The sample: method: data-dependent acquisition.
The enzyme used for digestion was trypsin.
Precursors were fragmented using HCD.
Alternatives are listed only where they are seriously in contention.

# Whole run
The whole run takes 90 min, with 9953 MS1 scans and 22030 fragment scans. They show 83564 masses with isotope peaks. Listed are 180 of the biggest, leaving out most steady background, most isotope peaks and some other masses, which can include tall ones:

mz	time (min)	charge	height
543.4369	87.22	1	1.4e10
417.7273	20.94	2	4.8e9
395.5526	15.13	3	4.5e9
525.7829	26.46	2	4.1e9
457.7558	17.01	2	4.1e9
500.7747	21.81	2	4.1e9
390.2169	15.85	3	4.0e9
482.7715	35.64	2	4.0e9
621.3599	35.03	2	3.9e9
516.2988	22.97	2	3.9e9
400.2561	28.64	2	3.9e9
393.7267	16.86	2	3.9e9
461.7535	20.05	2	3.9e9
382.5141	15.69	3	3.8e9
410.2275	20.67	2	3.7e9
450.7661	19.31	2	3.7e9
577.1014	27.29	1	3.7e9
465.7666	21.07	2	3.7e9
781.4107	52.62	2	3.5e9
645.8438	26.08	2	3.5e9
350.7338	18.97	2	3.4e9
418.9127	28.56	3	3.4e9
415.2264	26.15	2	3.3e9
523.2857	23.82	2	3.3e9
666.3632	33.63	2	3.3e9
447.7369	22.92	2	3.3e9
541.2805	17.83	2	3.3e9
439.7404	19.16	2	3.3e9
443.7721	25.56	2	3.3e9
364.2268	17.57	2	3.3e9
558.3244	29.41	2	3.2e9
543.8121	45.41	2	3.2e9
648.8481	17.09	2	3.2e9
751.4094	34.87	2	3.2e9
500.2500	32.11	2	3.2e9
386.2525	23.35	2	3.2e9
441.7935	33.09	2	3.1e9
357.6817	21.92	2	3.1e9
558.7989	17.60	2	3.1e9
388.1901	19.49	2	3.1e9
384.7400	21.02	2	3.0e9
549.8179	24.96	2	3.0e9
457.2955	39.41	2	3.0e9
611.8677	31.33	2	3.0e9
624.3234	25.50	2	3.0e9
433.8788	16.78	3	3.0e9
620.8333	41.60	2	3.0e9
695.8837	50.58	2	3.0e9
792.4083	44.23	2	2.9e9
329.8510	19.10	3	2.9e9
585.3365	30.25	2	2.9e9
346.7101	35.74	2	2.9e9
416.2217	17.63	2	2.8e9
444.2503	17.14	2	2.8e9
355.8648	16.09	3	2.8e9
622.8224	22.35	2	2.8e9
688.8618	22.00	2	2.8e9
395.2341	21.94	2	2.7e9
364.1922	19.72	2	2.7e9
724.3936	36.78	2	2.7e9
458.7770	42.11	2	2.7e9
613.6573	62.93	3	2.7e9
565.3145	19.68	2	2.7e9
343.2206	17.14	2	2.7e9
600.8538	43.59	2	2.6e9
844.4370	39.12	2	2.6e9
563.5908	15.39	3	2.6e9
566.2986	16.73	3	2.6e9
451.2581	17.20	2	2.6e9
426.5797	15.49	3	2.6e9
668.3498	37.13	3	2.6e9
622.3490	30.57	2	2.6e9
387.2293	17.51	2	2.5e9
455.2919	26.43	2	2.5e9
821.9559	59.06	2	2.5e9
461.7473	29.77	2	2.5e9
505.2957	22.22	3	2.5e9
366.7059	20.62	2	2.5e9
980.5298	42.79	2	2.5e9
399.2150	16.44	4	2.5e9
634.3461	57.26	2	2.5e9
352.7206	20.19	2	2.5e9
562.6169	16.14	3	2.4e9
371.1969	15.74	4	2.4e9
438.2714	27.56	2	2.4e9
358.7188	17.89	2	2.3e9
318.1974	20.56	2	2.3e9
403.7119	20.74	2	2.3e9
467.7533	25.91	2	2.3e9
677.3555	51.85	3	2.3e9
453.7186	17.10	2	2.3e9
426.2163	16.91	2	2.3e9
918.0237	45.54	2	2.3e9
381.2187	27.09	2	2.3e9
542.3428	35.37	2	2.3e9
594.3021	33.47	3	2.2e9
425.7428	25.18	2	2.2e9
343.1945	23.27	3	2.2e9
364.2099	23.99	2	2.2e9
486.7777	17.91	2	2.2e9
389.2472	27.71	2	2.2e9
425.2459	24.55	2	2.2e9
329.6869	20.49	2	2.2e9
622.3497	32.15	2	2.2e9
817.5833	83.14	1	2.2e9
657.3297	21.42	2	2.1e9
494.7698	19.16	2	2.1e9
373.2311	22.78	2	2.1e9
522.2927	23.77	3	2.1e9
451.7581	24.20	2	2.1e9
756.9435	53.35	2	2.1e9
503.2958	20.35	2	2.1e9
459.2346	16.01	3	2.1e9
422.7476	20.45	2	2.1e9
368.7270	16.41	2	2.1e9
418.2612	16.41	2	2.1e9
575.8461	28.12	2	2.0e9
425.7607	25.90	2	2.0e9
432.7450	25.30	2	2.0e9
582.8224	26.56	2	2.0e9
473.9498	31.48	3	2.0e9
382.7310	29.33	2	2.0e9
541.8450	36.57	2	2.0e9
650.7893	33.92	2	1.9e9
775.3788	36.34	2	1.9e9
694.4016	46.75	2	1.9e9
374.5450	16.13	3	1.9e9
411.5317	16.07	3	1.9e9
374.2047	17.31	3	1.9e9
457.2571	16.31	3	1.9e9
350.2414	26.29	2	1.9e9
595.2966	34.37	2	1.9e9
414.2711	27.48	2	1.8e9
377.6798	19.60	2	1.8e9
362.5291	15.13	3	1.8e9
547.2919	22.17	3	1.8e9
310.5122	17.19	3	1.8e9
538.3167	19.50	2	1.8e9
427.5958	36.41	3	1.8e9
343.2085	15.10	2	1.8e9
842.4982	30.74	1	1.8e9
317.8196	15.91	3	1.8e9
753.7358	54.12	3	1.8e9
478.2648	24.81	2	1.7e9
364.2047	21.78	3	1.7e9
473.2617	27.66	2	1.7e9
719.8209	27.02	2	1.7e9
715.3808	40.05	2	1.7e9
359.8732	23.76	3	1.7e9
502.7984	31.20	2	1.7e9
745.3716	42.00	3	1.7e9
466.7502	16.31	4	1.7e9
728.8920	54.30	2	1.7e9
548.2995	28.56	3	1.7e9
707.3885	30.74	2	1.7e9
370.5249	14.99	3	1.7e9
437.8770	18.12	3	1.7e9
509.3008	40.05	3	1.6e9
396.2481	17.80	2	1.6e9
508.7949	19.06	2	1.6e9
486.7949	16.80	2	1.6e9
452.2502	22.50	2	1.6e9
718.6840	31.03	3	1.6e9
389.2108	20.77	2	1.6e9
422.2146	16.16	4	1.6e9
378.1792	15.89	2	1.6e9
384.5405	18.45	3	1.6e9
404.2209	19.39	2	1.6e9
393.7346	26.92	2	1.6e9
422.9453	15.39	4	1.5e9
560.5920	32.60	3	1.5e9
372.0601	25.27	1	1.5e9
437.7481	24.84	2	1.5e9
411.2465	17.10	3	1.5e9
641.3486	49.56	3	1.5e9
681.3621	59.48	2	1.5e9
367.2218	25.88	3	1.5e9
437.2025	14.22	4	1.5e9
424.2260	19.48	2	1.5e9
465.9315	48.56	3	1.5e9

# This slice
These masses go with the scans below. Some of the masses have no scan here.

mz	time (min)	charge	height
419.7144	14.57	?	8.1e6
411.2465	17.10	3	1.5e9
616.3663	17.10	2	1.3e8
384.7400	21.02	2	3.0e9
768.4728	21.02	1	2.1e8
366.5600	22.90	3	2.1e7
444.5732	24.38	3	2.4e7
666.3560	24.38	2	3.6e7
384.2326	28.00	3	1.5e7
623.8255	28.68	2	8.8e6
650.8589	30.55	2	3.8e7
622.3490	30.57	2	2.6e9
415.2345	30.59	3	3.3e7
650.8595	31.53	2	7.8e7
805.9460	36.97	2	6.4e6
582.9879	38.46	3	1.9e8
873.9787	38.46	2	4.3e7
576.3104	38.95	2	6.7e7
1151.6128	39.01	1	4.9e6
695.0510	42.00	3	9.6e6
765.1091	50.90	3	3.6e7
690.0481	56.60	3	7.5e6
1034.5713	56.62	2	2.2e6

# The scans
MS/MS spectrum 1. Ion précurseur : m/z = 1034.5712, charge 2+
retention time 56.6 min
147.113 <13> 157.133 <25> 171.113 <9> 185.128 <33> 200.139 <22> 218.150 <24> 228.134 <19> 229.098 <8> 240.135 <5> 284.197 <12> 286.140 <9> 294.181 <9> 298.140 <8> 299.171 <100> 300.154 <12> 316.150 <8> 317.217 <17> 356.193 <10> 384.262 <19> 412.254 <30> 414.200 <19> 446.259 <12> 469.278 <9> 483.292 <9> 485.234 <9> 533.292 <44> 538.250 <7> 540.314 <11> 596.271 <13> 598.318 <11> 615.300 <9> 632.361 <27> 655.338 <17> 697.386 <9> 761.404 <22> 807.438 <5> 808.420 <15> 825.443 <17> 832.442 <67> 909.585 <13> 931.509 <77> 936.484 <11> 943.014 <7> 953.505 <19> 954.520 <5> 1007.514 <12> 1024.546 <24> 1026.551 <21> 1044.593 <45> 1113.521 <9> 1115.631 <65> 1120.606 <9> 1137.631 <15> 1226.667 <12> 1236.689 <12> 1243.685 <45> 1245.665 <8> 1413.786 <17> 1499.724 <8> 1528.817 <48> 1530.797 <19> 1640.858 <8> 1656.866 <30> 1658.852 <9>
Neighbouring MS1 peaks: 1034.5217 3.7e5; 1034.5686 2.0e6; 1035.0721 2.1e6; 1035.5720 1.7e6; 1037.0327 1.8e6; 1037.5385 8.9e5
Fragment ions: 147.113 [y1], 157.133 [a2], 171.113 [internal VA], 185.128 [b2], 200.139 [y2-H2O], 218.150 [y2], 228.134 [internal LN], 284.197 [internal AIV], 286.140 [internal DK[Acetyl]], 298.140 [internal EVS-H2O], 299.171 [b3], 300.154 [internal VAE], 316.150 [internal EVS], 317.217 [y3], 356.193 [internal NLQ], 384.262 [a4], 412.254 [b4], 414.200 [internal QDK[Acetyl]], 446.259 [y4], 469.278 [internal LNLQ], 483.292 [internal K[Acetyl]QAI], 485.234 [internal DK[Acetyl]QA], 533.292 [y5], 540.314 [b5], 632.361 [y6], 655.338 [b6], 761.404 [y7], 807.438 [b7-H2O], 808.420 [b7-NH3], 825.443 [b7], 832.442 [y8], 931.509 [y9], 936.484 [b8-NH3], 953.505 [b8], 1007.514 [b9-NH3], 1024.546 [b9], 1044.593 [y10], 1115.631 [y11], 1120.606 [b10-NH3], 1137.631 [b10], 1226.667 [y12-NH3], 1236.689 [b11], 1243.685 [y12], 1413.786 [y13], 1528.817 [y14], 1656.866 [y15]
First choice: ALNLQDK[Acetyl]QAIVAEVSEVAK
P(correct): 0.99

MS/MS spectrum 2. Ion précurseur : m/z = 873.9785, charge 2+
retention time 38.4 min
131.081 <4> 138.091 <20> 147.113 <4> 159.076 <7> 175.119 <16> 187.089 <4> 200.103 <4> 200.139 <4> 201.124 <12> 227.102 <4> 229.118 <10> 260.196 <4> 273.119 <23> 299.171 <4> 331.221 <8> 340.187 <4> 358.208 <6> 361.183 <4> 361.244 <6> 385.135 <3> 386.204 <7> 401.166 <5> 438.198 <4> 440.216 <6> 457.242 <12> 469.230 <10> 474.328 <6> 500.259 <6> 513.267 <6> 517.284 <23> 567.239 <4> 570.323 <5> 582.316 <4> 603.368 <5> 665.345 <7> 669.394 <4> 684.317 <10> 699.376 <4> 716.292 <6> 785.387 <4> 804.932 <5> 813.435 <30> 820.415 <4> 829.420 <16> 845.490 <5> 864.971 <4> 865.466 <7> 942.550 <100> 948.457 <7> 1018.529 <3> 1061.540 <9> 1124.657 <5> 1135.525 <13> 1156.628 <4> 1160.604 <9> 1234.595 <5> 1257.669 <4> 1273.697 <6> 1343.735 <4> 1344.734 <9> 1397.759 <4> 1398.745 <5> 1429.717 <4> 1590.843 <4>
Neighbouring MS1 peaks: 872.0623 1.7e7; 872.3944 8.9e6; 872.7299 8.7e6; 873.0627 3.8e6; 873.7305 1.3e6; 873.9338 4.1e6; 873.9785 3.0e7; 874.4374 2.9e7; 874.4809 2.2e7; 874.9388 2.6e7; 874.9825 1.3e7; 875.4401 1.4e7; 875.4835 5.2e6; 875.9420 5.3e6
Fragment ions: 131.081 [a2], 159.076 [b2], 175.119 [y1], 273.119 [b3], 299.171 [internal ANI], 331.221 [y2], 358.208 [a4], 386.204 [b4], 440.216 [b5-NH3], 457.242 [b5], 500.259 [y4-NH3], 517.284 [y4], 570.323 [b6], 669.394 [b7], 785.387 [y6-NH3], 864.971 [parent-H2O++], 865.466 [parent-NH3++], 948.457 [y7-NH3], 1061.540 [y8-NH3], 1160.604 [y9-NH3], 1273.697 [y10-NH3], 1343.735 [y11-H2O], 1344.734 [y11-NH3]
First choice: SANIALVLYK[Acetyl]DGERR
P(correct): 0.90

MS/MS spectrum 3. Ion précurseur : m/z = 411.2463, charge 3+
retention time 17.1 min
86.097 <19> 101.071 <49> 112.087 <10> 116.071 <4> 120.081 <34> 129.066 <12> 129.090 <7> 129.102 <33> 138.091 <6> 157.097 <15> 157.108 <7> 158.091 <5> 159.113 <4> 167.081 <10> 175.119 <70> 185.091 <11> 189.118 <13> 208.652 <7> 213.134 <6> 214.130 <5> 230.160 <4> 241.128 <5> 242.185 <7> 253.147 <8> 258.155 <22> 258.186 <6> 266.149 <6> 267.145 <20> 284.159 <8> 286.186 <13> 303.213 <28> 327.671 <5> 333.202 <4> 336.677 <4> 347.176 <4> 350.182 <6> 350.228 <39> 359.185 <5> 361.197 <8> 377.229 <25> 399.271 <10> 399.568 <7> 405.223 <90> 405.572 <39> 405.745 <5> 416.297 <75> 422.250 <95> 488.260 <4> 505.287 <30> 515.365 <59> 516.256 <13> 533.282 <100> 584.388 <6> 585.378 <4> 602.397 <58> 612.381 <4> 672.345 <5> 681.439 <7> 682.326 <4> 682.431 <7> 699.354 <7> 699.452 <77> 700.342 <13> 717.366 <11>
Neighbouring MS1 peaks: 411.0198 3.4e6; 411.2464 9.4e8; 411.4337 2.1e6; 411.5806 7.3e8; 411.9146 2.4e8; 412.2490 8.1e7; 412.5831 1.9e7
Fragment ions: 86.097 [L/I immonium], 101.071 [Q immonium], 112.087 [R-NH3 immonium], 120.081 [F immonium], 157.097 [internal PS-CO], 157.108 [y1-H2O], 158.091 [y1-NH3], 167.081 [internal PS-H2O], 175.119 [y1], 185.091 [internal PS], 208.652 [y3++], 230.160 [a2], 241.128 [b2-NH3], 242.185 [internal LK], 258.155 [b2], 258.186 [y4++], 266.149 [internal PSV-H2O], 267.145 [b4++], 284.159 [internal PSV], 286.186 [y2-NH3], 303.213 [y2], 350.182 [b6-H2O++], 350.228 [y6++], 359.185 [b6++], 377.229 [a3], 399.271 [y3-NH3], 405.223 [b3], 405.572 [parent-NH3+++], 405.745 [y7-NH3++], 416.297 [y3], 505.287 [a4], 515.365 [y4], 516.256 [b4-NH3], 533.282 [b4], 584.388 [y5-H2O], 602.397 [y5], 681.439 [y6-H2O], 699.354 [b6-H2O], 699.452 [y6], 700.342 [b6-NH3], 717.366 [b6]
First choice: RTFQPSVLKR
P(correct): 0.99

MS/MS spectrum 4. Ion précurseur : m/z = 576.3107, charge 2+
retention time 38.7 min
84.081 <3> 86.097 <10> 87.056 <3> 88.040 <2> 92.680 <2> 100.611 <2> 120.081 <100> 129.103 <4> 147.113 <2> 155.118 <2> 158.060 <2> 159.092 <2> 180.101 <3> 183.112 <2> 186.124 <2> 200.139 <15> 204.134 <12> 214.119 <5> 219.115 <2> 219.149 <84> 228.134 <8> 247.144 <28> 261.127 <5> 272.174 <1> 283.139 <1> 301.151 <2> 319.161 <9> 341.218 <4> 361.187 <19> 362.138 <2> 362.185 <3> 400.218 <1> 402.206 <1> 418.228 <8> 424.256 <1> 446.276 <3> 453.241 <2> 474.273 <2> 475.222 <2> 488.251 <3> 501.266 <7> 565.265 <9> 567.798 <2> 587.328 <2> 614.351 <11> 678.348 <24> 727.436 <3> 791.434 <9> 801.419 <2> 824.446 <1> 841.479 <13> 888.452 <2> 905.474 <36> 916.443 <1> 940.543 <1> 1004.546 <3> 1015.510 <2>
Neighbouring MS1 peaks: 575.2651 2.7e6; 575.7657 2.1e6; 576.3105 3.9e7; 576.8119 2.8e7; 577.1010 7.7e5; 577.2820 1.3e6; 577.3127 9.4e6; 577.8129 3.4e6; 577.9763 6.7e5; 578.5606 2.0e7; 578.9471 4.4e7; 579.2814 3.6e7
Fragment ions: 84.081 [K-NH3 immonium], 86.097 [L/I immonium], 87.056 [N immonium], 88.040 [D immonium], 120.081 [F immonium], 129.103 [y1-H2O], 147.113 [y1], 186.124 [y2-H2O], 200.139 [internal NI-CO], 204.134 [y2], 214.119 [internal VN], 219.149 [a2], 228.134 [internal NI], 247.144 [b2], 261.127 [internal LM[Oxidation]], 283.139 [y5++], 301.151 [y3-H2O], 319.161 [y3], 341.218 [internal NIL], 361.187 [b3], 362.138 [internal M[Oxidation]VD], 400.218 [y4-H2O], 418.228 [y4], 446.276 [a4], 453.241 [y8++], 474.273 [b4], 475.222 [internal LM[Oxidation]VD], 488.251 [internal NILM[Oxidation]], 501.266 [y5-CH4SO], 565.265 [y5], 567.798 [parent-NH3++], 614.351 [y6-CH4SO], 678.348 [y6], 727.436 [y7-CH4SO], 791.434 [y7], 841.479 [y8-CH4SO], 888.452 [y8-NH3], 905.474 [y8], 940.543 [y9-CH4SO], 1004.546 [y9]
First choice: FVNILM[Oxidation]VDGK
P(correct): 0.99

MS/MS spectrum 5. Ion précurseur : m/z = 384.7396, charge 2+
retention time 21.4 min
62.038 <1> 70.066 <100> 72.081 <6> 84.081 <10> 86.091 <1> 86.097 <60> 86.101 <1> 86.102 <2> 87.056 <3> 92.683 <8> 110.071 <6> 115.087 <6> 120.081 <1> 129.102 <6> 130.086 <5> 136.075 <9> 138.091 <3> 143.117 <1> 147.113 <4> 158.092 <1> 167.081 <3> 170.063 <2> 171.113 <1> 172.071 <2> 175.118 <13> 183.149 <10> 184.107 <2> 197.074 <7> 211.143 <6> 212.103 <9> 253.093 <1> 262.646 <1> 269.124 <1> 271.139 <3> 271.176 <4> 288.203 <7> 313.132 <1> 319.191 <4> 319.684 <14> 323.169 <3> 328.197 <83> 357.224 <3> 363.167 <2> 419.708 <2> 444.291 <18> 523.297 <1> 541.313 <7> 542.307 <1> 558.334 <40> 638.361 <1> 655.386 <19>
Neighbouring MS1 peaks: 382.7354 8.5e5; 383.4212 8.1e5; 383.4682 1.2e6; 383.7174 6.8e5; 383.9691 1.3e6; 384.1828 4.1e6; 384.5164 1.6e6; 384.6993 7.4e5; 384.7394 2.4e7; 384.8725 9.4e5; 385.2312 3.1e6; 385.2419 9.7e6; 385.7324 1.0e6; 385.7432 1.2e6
Fragment ions: 70.066 [P immonium], 72.081 [V immonium], 86.097 [L/I immonium], 87.056 [N immonium], 158.092 [y1-NH3], 172.071 [internal NG], 175.118 [y1], 183.149 [a2], 184.107 [internal PN-CO], 211.143 [b2], 212.103 [internal PN], 269.124 [internal PNG], 271.139 [internal NGV], 271.176 [y2-NH3], 288.203 [y2], 319.684 [y6-NH3++], 328.197 [y6++], 444.291 [y4], 541.313 [y5-NH3], 558.334 [y5], 638.361 [y6-NH3], 655.386 [y6]
First choice: LPNGVLR
P(correct): 0.85

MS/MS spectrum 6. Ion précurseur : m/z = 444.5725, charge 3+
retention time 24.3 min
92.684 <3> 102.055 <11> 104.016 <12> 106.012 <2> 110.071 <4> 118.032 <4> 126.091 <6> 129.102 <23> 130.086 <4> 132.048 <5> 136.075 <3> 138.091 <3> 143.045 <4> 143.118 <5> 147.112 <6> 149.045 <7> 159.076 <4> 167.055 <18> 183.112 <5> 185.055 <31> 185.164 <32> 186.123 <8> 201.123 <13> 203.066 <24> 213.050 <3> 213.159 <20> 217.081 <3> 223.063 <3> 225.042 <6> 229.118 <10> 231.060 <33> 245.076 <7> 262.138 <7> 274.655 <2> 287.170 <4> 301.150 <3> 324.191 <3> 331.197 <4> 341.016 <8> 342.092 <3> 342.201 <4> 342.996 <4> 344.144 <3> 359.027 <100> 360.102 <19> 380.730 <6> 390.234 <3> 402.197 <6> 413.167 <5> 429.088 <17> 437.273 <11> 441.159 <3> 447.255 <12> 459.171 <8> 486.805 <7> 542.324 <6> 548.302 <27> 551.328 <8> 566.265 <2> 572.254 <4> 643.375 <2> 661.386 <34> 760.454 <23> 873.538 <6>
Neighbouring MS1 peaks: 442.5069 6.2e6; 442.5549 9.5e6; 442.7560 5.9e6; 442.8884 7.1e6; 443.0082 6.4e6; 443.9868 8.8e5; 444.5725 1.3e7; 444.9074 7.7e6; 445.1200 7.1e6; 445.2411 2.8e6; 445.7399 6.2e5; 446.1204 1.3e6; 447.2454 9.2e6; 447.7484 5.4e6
Fragment ions: 102.055 [E immonium], 129.102 [y1-H2O], 130.086 [y1-NH3], 147.112 [y1], 203.066 [a2], 213.050 [b2-H2O], 231.060 [b2], 262.138 [y2], 274.655 [y5++], 287.170 [internal TGK], 301.150 [internal GKD], 324.191 [internal EVI-H2O], 331.197 [y6++], 342.092 [b3-H2O], 342.201 [internal EVI], 344.144 [internal DEV], 360.102 [b3], 380.730 [y7++], 390.234 [y3], 402.197 [internal TGKD], 437.273 [y8++], 441.159 [b4-H2O], 447.255 [y4], 459.171 [b4], 486.805 [y9++], 542.324 [y10-H2O++], 548.302 [y5], 551.328 [y10++], 572.254 [b5], 643.375 [y6-H2O], 661.386 [y6], 760.454 [y7], 873.538 [y8]
First choice: DDEVIVLTGKDK
P(correct): 0.99

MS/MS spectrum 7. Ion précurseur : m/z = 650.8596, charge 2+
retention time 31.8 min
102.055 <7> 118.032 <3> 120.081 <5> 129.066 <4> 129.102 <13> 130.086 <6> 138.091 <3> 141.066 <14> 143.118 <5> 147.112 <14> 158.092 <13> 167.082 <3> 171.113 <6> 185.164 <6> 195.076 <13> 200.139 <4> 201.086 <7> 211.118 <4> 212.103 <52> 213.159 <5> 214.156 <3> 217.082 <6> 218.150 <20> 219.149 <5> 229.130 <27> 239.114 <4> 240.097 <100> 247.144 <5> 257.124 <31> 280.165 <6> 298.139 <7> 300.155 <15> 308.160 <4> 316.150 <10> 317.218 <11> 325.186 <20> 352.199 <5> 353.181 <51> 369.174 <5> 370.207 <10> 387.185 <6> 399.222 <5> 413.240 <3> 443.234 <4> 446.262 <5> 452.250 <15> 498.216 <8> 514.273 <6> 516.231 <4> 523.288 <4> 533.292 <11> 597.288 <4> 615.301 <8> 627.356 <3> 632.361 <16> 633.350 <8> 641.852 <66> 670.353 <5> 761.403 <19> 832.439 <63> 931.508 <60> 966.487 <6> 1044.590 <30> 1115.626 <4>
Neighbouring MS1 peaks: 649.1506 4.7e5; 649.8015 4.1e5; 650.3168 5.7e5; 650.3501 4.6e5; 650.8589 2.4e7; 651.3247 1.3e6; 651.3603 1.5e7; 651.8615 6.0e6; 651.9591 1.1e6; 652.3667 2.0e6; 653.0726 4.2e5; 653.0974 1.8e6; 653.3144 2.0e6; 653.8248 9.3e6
Fragment ions: no assignments
First choice: unknown

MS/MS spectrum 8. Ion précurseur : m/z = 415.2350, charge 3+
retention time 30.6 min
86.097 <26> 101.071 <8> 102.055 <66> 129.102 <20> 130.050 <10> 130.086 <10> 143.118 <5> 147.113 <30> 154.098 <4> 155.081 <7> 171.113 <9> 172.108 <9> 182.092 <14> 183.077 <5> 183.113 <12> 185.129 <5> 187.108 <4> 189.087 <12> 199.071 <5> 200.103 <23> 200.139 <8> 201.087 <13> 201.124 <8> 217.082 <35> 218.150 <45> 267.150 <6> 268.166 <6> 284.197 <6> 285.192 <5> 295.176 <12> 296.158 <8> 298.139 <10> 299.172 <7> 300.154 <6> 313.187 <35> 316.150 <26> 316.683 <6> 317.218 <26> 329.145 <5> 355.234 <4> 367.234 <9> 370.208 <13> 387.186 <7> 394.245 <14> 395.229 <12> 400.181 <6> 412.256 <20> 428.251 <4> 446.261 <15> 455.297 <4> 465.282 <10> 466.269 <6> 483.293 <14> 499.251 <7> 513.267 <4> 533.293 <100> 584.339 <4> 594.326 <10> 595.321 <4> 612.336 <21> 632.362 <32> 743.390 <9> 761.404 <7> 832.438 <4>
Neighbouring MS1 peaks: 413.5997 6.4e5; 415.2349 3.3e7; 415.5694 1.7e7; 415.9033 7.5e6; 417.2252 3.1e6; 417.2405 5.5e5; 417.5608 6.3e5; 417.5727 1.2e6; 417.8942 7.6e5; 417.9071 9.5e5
Relative to scan 1, the neutral mass is about 824.44 Da lighter. Shared peaks include that scan's y1, y2, y3, y4, y5, y6, y7 and y8. Shifted by that mass: that scan's b9 to 200.103 (b2 here), b10 to 313.187 (b3 here), b11 to 412.256 (b4 here).
Fragment ions: 86.097 [L/I immonium], 101.071 [a1], 102.055 [E immonium], 129.102 [y1-H2O], 130.086 [y1-NH3], 143.118 [internal VA-CO], 147.113 [y1], 171.113 [internal VA], 172.108 [a2], 182.092 [b2-H2O], 183.077 [b2-NH3], 185.129 [internal AI], 187.108 [internal VS], 189.087 [internal SE-CO], 199.071 [internal SE-H2O], 200.103 [b2], 200.139 [y2-H2O], 201.087 [internal AE], 201.124 [y2-NH3], 217.082 [internal SE], 218.150 [y2], 267.150 [y5++], 284.197 [internal AIV], 285.192 [a3], 295.176 [b3-H2O], 296.158 [b3-NH3], 298.139 [internal EVS-H2O], 300.154 [internal VAE], 313.187 [b3], 316.150 [internal EVS], 316.683 [y6++], 317.218 [y3], 355.234 [internal AIVA], 387.186 [internal AEVS], 394.245 [b4-H2O], 395.229 [b4-NH3], 412.256 [b4], 428.251 [y4-H2O], 446.261 [y4], 455.297 [a5], 465.282 [b5-H2O], 466.269 [b5-NH3], 483.293 [b5], 533.293 [y5], 584.339 [a6], 594.326 [b6-H2O], 612.336 [b6], 632.362 [y6], 743.390 [y7-H2O], 761.404 [y7], 832.438 [y8]
First choice: QAIVAEVSEVAK
P(correct): 0.99

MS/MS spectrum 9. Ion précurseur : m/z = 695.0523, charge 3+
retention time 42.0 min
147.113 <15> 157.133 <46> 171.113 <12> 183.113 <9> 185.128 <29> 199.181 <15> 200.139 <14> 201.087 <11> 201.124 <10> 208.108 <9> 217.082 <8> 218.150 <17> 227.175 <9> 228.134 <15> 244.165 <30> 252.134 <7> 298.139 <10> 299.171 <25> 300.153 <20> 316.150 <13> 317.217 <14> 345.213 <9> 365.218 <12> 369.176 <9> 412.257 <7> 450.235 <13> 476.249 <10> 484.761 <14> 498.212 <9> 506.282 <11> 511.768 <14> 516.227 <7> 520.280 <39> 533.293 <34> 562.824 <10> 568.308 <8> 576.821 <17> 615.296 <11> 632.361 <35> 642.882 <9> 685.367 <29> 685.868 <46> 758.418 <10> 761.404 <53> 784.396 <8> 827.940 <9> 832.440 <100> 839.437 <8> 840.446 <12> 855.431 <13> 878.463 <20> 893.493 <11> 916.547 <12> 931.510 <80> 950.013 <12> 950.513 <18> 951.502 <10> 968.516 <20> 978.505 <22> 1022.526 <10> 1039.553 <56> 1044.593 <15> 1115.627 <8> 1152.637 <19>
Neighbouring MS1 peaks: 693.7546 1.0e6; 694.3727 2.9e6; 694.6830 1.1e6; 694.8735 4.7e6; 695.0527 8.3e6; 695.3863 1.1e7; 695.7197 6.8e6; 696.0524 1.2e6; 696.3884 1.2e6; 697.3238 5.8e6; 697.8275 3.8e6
Fragment ions: 147.113 [y1], 157.133 [a2], 171.113 [internal VA], 185.128 [b2], 200.139 [y2-H2O], 201.087 [internal AE], 201.124 [y2-NH3], 217.082 [internal SE], 218.150 [y2], 228.134 [internal LN], 298.139 [internal EVS-H2O], 299.171 [b3], 300.153 [internal VAE], 316.150 [internal EVS], 317.217 [y3], 412.257 [b4], 476.249 [b8-NH3++], 484.761 [b8++], 511.768 [b9-NH3++], 520.280 [b9++], 533.293 [y5], 568.308 [b10-NH3++], 576.821 [b10++], 632.361 [y6], 761.404 [y7], 827.940 [y15-NH3++], 832.440 [y8], 931.510 [y9], 950.013 [y17++], 950.513 [b8-H2O], 968.516 [b8], 1022.526 [b9-NH3], 1039.553 [b9], 1044.593 [y10], 1115.627 [y11], 1152.637 [b10]
First choice: ALNLQDK[Carbamidomethyl]QAIVAEVSEVAK
P(correct): 0.45
Close rivals: ALNLQD[Carbamidomethyl]KQAIVAEVSEVAK (prob. 0.30)
Localization is not certain.

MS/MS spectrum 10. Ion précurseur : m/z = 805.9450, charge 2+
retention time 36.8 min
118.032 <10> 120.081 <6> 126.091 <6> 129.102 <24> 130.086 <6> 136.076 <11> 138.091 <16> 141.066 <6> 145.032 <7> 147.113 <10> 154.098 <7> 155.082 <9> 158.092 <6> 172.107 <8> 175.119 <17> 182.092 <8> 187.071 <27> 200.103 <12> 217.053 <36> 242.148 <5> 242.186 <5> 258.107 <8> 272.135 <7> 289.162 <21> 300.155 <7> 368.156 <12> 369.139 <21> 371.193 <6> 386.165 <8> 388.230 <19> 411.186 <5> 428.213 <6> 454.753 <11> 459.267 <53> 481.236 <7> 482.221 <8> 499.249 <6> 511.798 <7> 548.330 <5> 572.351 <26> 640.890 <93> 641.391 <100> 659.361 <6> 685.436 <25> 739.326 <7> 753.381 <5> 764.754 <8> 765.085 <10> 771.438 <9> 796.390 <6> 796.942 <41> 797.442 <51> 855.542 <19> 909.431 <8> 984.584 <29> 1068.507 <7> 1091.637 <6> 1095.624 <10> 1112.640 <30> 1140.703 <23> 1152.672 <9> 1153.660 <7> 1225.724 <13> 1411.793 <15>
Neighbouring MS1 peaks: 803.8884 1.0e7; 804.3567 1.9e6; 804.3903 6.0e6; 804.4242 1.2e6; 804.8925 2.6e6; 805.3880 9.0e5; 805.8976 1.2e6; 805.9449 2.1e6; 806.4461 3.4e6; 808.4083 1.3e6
Fragment ions: 126.091 [K(ac)-NH3 immonium], 158.092 [y1-NH3], 172.107 [a2], 175.119 [y1], 182.092 [b2-H2O], 187.071 [internal GE], 200.103 [b2], 242.148 [internal LQ], 258.107 [internal QE], 272.135 [y2-NH3], 289.162 [y2], 300.155 [internal EK[Acetyl]], 368.156 [b4-H2O], 369.139 [b4-NH3], 371.193 [internal ELQ], 386.165 [b4], 388.230 [y3], 428.213 [internal QEK[Acetyl]], 459.267 [y4], 481.236 [b5-H2O], 482.221 [b5-NH3], 499.249 [b5], 572.351 [y5], 685.436 [y6], 739.326 [b7-NH3], 796.942 [parent-H2O++], 797.442 [parent-H2O++ M+1], 855.542 [y7], 909.431 [b8-NH3], 984.584 [y8], 1095.624 [y9-NH3], 1112.640 [y9], 1225.724 [y10], 1411.793 [y12]
First choice: QAGELQEK[Acetyl]LIAVNR
P(correct): 0.90

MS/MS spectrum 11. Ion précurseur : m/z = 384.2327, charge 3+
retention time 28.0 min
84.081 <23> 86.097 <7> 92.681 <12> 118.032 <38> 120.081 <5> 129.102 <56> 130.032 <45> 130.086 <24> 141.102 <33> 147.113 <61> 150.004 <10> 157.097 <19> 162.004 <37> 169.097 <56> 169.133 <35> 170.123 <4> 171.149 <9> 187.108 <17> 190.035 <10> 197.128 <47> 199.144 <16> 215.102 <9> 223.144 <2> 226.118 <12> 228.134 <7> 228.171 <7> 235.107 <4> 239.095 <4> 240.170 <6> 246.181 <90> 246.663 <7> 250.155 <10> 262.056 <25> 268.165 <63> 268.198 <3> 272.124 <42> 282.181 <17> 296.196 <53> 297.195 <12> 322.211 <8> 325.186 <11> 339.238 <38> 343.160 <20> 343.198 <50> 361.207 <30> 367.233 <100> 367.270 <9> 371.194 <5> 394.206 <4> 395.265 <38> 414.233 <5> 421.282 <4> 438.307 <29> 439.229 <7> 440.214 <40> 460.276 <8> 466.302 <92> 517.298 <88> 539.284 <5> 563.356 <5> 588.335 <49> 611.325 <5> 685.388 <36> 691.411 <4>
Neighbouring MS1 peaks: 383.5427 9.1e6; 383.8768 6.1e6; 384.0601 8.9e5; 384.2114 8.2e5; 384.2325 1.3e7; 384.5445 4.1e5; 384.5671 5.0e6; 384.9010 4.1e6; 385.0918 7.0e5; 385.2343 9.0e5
Fragment ions: 84.081 [K-NH3 immonium], 129.102 [y1-H2O], 130.086 [y1-NH3], 141.102 [a2], 147.113 [y1], 157.097 [internal GV], 169.097 [b2], 169.133 [internal PV-CO], 171.149 [internal VV-CO], 187.108 [internal VD-CO], 197.128 [internal PV], 199.144 [internal VV], 215.102 [internal VD], 226.118 [internal PAG], 228.134 [internal AGV], 228.171 [y2-H2O], 240.170 [a3], 246.181 [y2], 250.155 [b3-H2O], 268.165 [b3], 272.124 [internal GVD], 296.196 [internal PVV], 325.186 [internal VPAG], 339.238 [a4], 343.160 [internal AGVD], 343.198 [y7++], 361.207 [y3], 367.233 [b4], 371.194 [internal GVDV], 395.265 [internal PVVV], 438.307 [a5], 440.214 [internal PAGVD], 460.276 [y4], 466.302 [b5], 517.298 [y5], 539.284 [internal PAGVDV], 563.356 [b6], 588.335 [y6], 685.388 [y7], 691.411 [b8]
First choice: APVVVPAGVDVK
P(correct): 0.99

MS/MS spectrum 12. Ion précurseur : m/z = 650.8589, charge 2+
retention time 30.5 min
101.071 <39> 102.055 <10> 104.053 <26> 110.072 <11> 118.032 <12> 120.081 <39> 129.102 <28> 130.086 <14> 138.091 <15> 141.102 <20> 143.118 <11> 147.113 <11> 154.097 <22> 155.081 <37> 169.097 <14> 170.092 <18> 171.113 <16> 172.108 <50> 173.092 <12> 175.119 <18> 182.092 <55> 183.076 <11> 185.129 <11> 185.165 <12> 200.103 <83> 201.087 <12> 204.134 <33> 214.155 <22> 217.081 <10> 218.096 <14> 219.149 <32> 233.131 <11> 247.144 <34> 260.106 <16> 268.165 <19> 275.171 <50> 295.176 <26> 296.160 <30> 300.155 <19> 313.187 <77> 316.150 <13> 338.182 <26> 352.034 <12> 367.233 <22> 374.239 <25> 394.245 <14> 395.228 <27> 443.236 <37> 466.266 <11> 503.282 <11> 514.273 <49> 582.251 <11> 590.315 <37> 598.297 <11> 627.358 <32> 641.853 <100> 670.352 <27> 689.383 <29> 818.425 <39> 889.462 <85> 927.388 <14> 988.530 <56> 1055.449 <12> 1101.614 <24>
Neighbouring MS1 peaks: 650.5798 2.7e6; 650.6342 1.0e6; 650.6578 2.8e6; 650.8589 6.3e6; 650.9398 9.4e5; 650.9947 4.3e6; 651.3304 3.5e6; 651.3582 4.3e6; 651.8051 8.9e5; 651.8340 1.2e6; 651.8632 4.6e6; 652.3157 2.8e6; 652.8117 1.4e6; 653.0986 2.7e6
Fragment ions: no assignments
First choice: unassigned

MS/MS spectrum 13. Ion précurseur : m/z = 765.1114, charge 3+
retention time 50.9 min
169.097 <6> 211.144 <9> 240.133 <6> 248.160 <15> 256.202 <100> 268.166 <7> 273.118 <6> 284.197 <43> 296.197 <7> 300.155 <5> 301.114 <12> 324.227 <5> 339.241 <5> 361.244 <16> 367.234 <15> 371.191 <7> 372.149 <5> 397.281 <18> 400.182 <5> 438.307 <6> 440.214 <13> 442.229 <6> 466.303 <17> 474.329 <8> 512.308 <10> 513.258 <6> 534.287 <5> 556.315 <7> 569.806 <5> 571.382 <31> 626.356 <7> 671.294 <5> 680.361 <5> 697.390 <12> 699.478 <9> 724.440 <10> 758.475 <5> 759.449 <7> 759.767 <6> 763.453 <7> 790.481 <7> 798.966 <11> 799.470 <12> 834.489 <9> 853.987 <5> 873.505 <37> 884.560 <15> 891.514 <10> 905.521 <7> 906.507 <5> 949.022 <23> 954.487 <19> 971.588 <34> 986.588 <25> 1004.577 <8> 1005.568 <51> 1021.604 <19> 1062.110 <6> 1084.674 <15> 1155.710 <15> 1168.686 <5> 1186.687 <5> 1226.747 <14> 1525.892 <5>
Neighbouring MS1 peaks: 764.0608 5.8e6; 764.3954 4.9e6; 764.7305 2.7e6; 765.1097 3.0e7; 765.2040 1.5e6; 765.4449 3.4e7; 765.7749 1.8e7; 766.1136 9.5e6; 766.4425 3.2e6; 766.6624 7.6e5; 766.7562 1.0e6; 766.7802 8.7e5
Fragment ions: 211.144 [internal PL], 248.160 [y2], 256.202 [a2], 273.118 [internal SGQ], 284.197 [b2], 300.155 [internal ADL], 301.114 [internal DNA], 324.227 [internal PLI], 339.241 [internal KPL], 361.244 [y3], 371.191 [internal AADL], 372.149 [internal DNAA], 397.281 [b3], 474.329 [y4], 512.308 [b4], 534.287 [b10++], 569.806 [b11++], 571.382 [y5], 626.356 [b5], 680.361 [b6-NH3], 697.390 [b6], 699.478 [y6], 763.453 [y15++], 798.966 [y16++], 799.470 [y16++ M+1], 834.489 [y17++], 884.560 [y8], 891.514 [y18++], 949.022 [y19++], 954.487 [b9], 971.588 [y9], 1005.568 [y20++], 1062.110 [y21++], 1084.674 [y10], 1155.710 [y11], 1226.747 [y12], 1525.892 [y15]
First choice: K[Acetyl]LLDNAAADLAAISGQKPLITK
P(correct): 0.90

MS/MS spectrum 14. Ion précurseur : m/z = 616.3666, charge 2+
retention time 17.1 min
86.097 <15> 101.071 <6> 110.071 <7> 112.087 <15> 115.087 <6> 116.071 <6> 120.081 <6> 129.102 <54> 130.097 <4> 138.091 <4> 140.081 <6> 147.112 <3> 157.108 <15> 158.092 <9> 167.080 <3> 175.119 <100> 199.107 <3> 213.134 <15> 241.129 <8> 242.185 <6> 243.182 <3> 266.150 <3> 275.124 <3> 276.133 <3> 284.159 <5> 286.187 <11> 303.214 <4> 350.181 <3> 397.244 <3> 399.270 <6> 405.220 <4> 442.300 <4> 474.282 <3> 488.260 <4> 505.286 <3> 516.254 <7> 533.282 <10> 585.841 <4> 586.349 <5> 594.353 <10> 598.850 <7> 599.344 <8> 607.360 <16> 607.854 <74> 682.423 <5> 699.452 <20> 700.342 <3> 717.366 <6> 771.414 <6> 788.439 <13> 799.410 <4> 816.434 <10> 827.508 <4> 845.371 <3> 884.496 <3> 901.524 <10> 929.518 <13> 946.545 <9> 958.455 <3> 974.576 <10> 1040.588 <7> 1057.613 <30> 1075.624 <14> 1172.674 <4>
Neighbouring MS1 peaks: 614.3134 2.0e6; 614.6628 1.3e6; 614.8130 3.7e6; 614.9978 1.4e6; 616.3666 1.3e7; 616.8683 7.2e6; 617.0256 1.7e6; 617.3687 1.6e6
Same neutral mass as scan 3, in a different charge state and at about the same time. The peaks in common include scan 3's b3, b4, b6, y1, y2 and y6.
Fragment ions: 86.097 [L/I immonium], 101.071 [Q immonium], 112.087 [R-NH3 immonium], 120.081 [F immonium], 157.108 [y1-H2O], 158.092 [y1-NH3], 175.119 [y1], 241.129 [b2-NH3], 242.185 [internal LK], 266.150 [internal PSV-H2O], 276.133 [internal FQ], 284.159 [internal PSV], 286.187 [y2-NH3], 303.214 [y2], 350.181 [b6-H2O++], 397.244 [internal PSVL], 399.270 [y3-NH3], 405.220 [b3], 505.286 [a4], 516.254 [b4-NH3], 533.282 [b4], 607.360 [parent-H2O++], 607.854 [parent-NH3++], 682.423 [y6-NH3], 699.452 [y6], 700.342 [b6-NH3], 717.366 [b6], 788.439 [a7], 799.410 [b7-NH3], 816.434 [b7], 827.508 [y7], 901.524 [a8], 929.518 [b8], 974.576 [y8], 1040.588 [b9-NH3], 1057.613 [b9], 1075.624 [y9]
First choice: RTFQPSVLKR
P(correct): 0.99

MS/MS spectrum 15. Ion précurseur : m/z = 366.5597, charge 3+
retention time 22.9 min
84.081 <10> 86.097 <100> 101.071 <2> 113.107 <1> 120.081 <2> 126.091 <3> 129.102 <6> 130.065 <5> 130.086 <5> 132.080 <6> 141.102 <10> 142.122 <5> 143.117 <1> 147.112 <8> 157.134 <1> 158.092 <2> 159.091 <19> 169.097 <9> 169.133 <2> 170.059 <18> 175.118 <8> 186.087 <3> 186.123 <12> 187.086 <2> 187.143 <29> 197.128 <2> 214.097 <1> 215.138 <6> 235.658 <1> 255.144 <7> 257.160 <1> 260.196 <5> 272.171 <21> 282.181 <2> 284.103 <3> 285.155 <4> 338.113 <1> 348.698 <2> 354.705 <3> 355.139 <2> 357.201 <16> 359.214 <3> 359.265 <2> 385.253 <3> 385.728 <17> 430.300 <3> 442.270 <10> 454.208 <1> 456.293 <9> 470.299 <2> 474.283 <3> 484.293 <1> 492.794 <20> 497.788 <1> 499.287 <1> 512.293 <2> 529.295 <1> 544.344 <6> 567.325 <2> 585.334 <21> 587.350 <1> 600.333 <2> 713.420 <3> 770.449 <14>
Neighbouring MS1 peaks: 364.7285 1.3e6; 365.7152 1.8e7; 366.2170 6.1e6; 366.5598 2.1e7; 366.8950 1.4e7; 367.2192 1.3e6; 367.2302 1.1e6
Fragment ions: 86.097 [L/I immonium], 158.092 [y1-NH3], 175.118 [y1], 187.143 [a2], 197.128 [b2-H2O], 215.138 [b2], 255.144 [y2-NH3], 272.171 [y2], 282.181 [internal AIP], 348.698 [b6-NH3++], 385.253 [y3], 385.728 [y6++], 442.270 [y7++], 456.293 [y4], 492.794 [y8++], 499.287 [internal IK[Carbamidomethyl]EA], 529.295 [internal TIK[Carbamidomethyl]E], 567.325 [y5-H2O], 585.334 [y5], 713.420 [b6], 770.449 [y6]
First choice: ITIK[Carbamidomethyl]EAIPR
P(correct): 0.75

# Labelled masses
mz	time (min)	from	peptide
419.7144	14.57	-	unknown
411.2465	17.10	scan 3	RTFQPSVLKR
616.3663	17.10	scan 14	RTFQPSVLKR
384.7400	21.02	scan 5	LPNGVLR
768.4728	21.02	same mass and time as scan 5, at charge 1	LPNGVLR
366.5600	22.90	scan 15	ITIK[Carbamidomethyl]EAIPR (uncertain)
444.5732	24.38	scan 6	DDEVIVLTGKDK
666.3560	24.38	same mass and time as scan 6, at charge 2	DDEVIVLTGKDK
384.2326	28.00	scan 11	APVVVPAGVDVK
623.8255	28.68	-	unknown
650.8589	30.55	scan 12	unknown
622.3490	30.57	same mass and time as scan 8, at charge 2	QAIVAEVSEVAK
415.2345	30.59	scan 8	QAIVAEVSEVAK
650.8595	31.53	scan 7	unknown
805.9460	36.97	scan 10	QAGELQEK[Acetyl]LIAVNR
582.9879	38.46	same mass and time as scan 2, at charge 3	SANIALVLYK[Acetyl]DGERR
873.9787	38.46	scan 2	SANIALVLYK[Acetyl]DGERR
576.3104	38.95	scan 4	FVNILM[Oxidation]VDGK
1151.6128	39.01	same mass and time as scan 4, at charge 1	FVNILM[Oxidation]VDGK
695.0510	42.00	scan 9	ALNLQDK[Carbamidomethyl]QAIVAEVSEVAK (only a guess)
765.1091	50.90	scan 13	K[Acetyl]LLDNAAADLAAISGQKPLITK
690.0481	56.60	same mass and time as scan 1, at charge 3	ALNLQDK[Acetyl]QAIVAEVSEVAK
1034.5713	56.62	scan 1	ALNLQDK[Acetyl]QAIVAEVSEVAK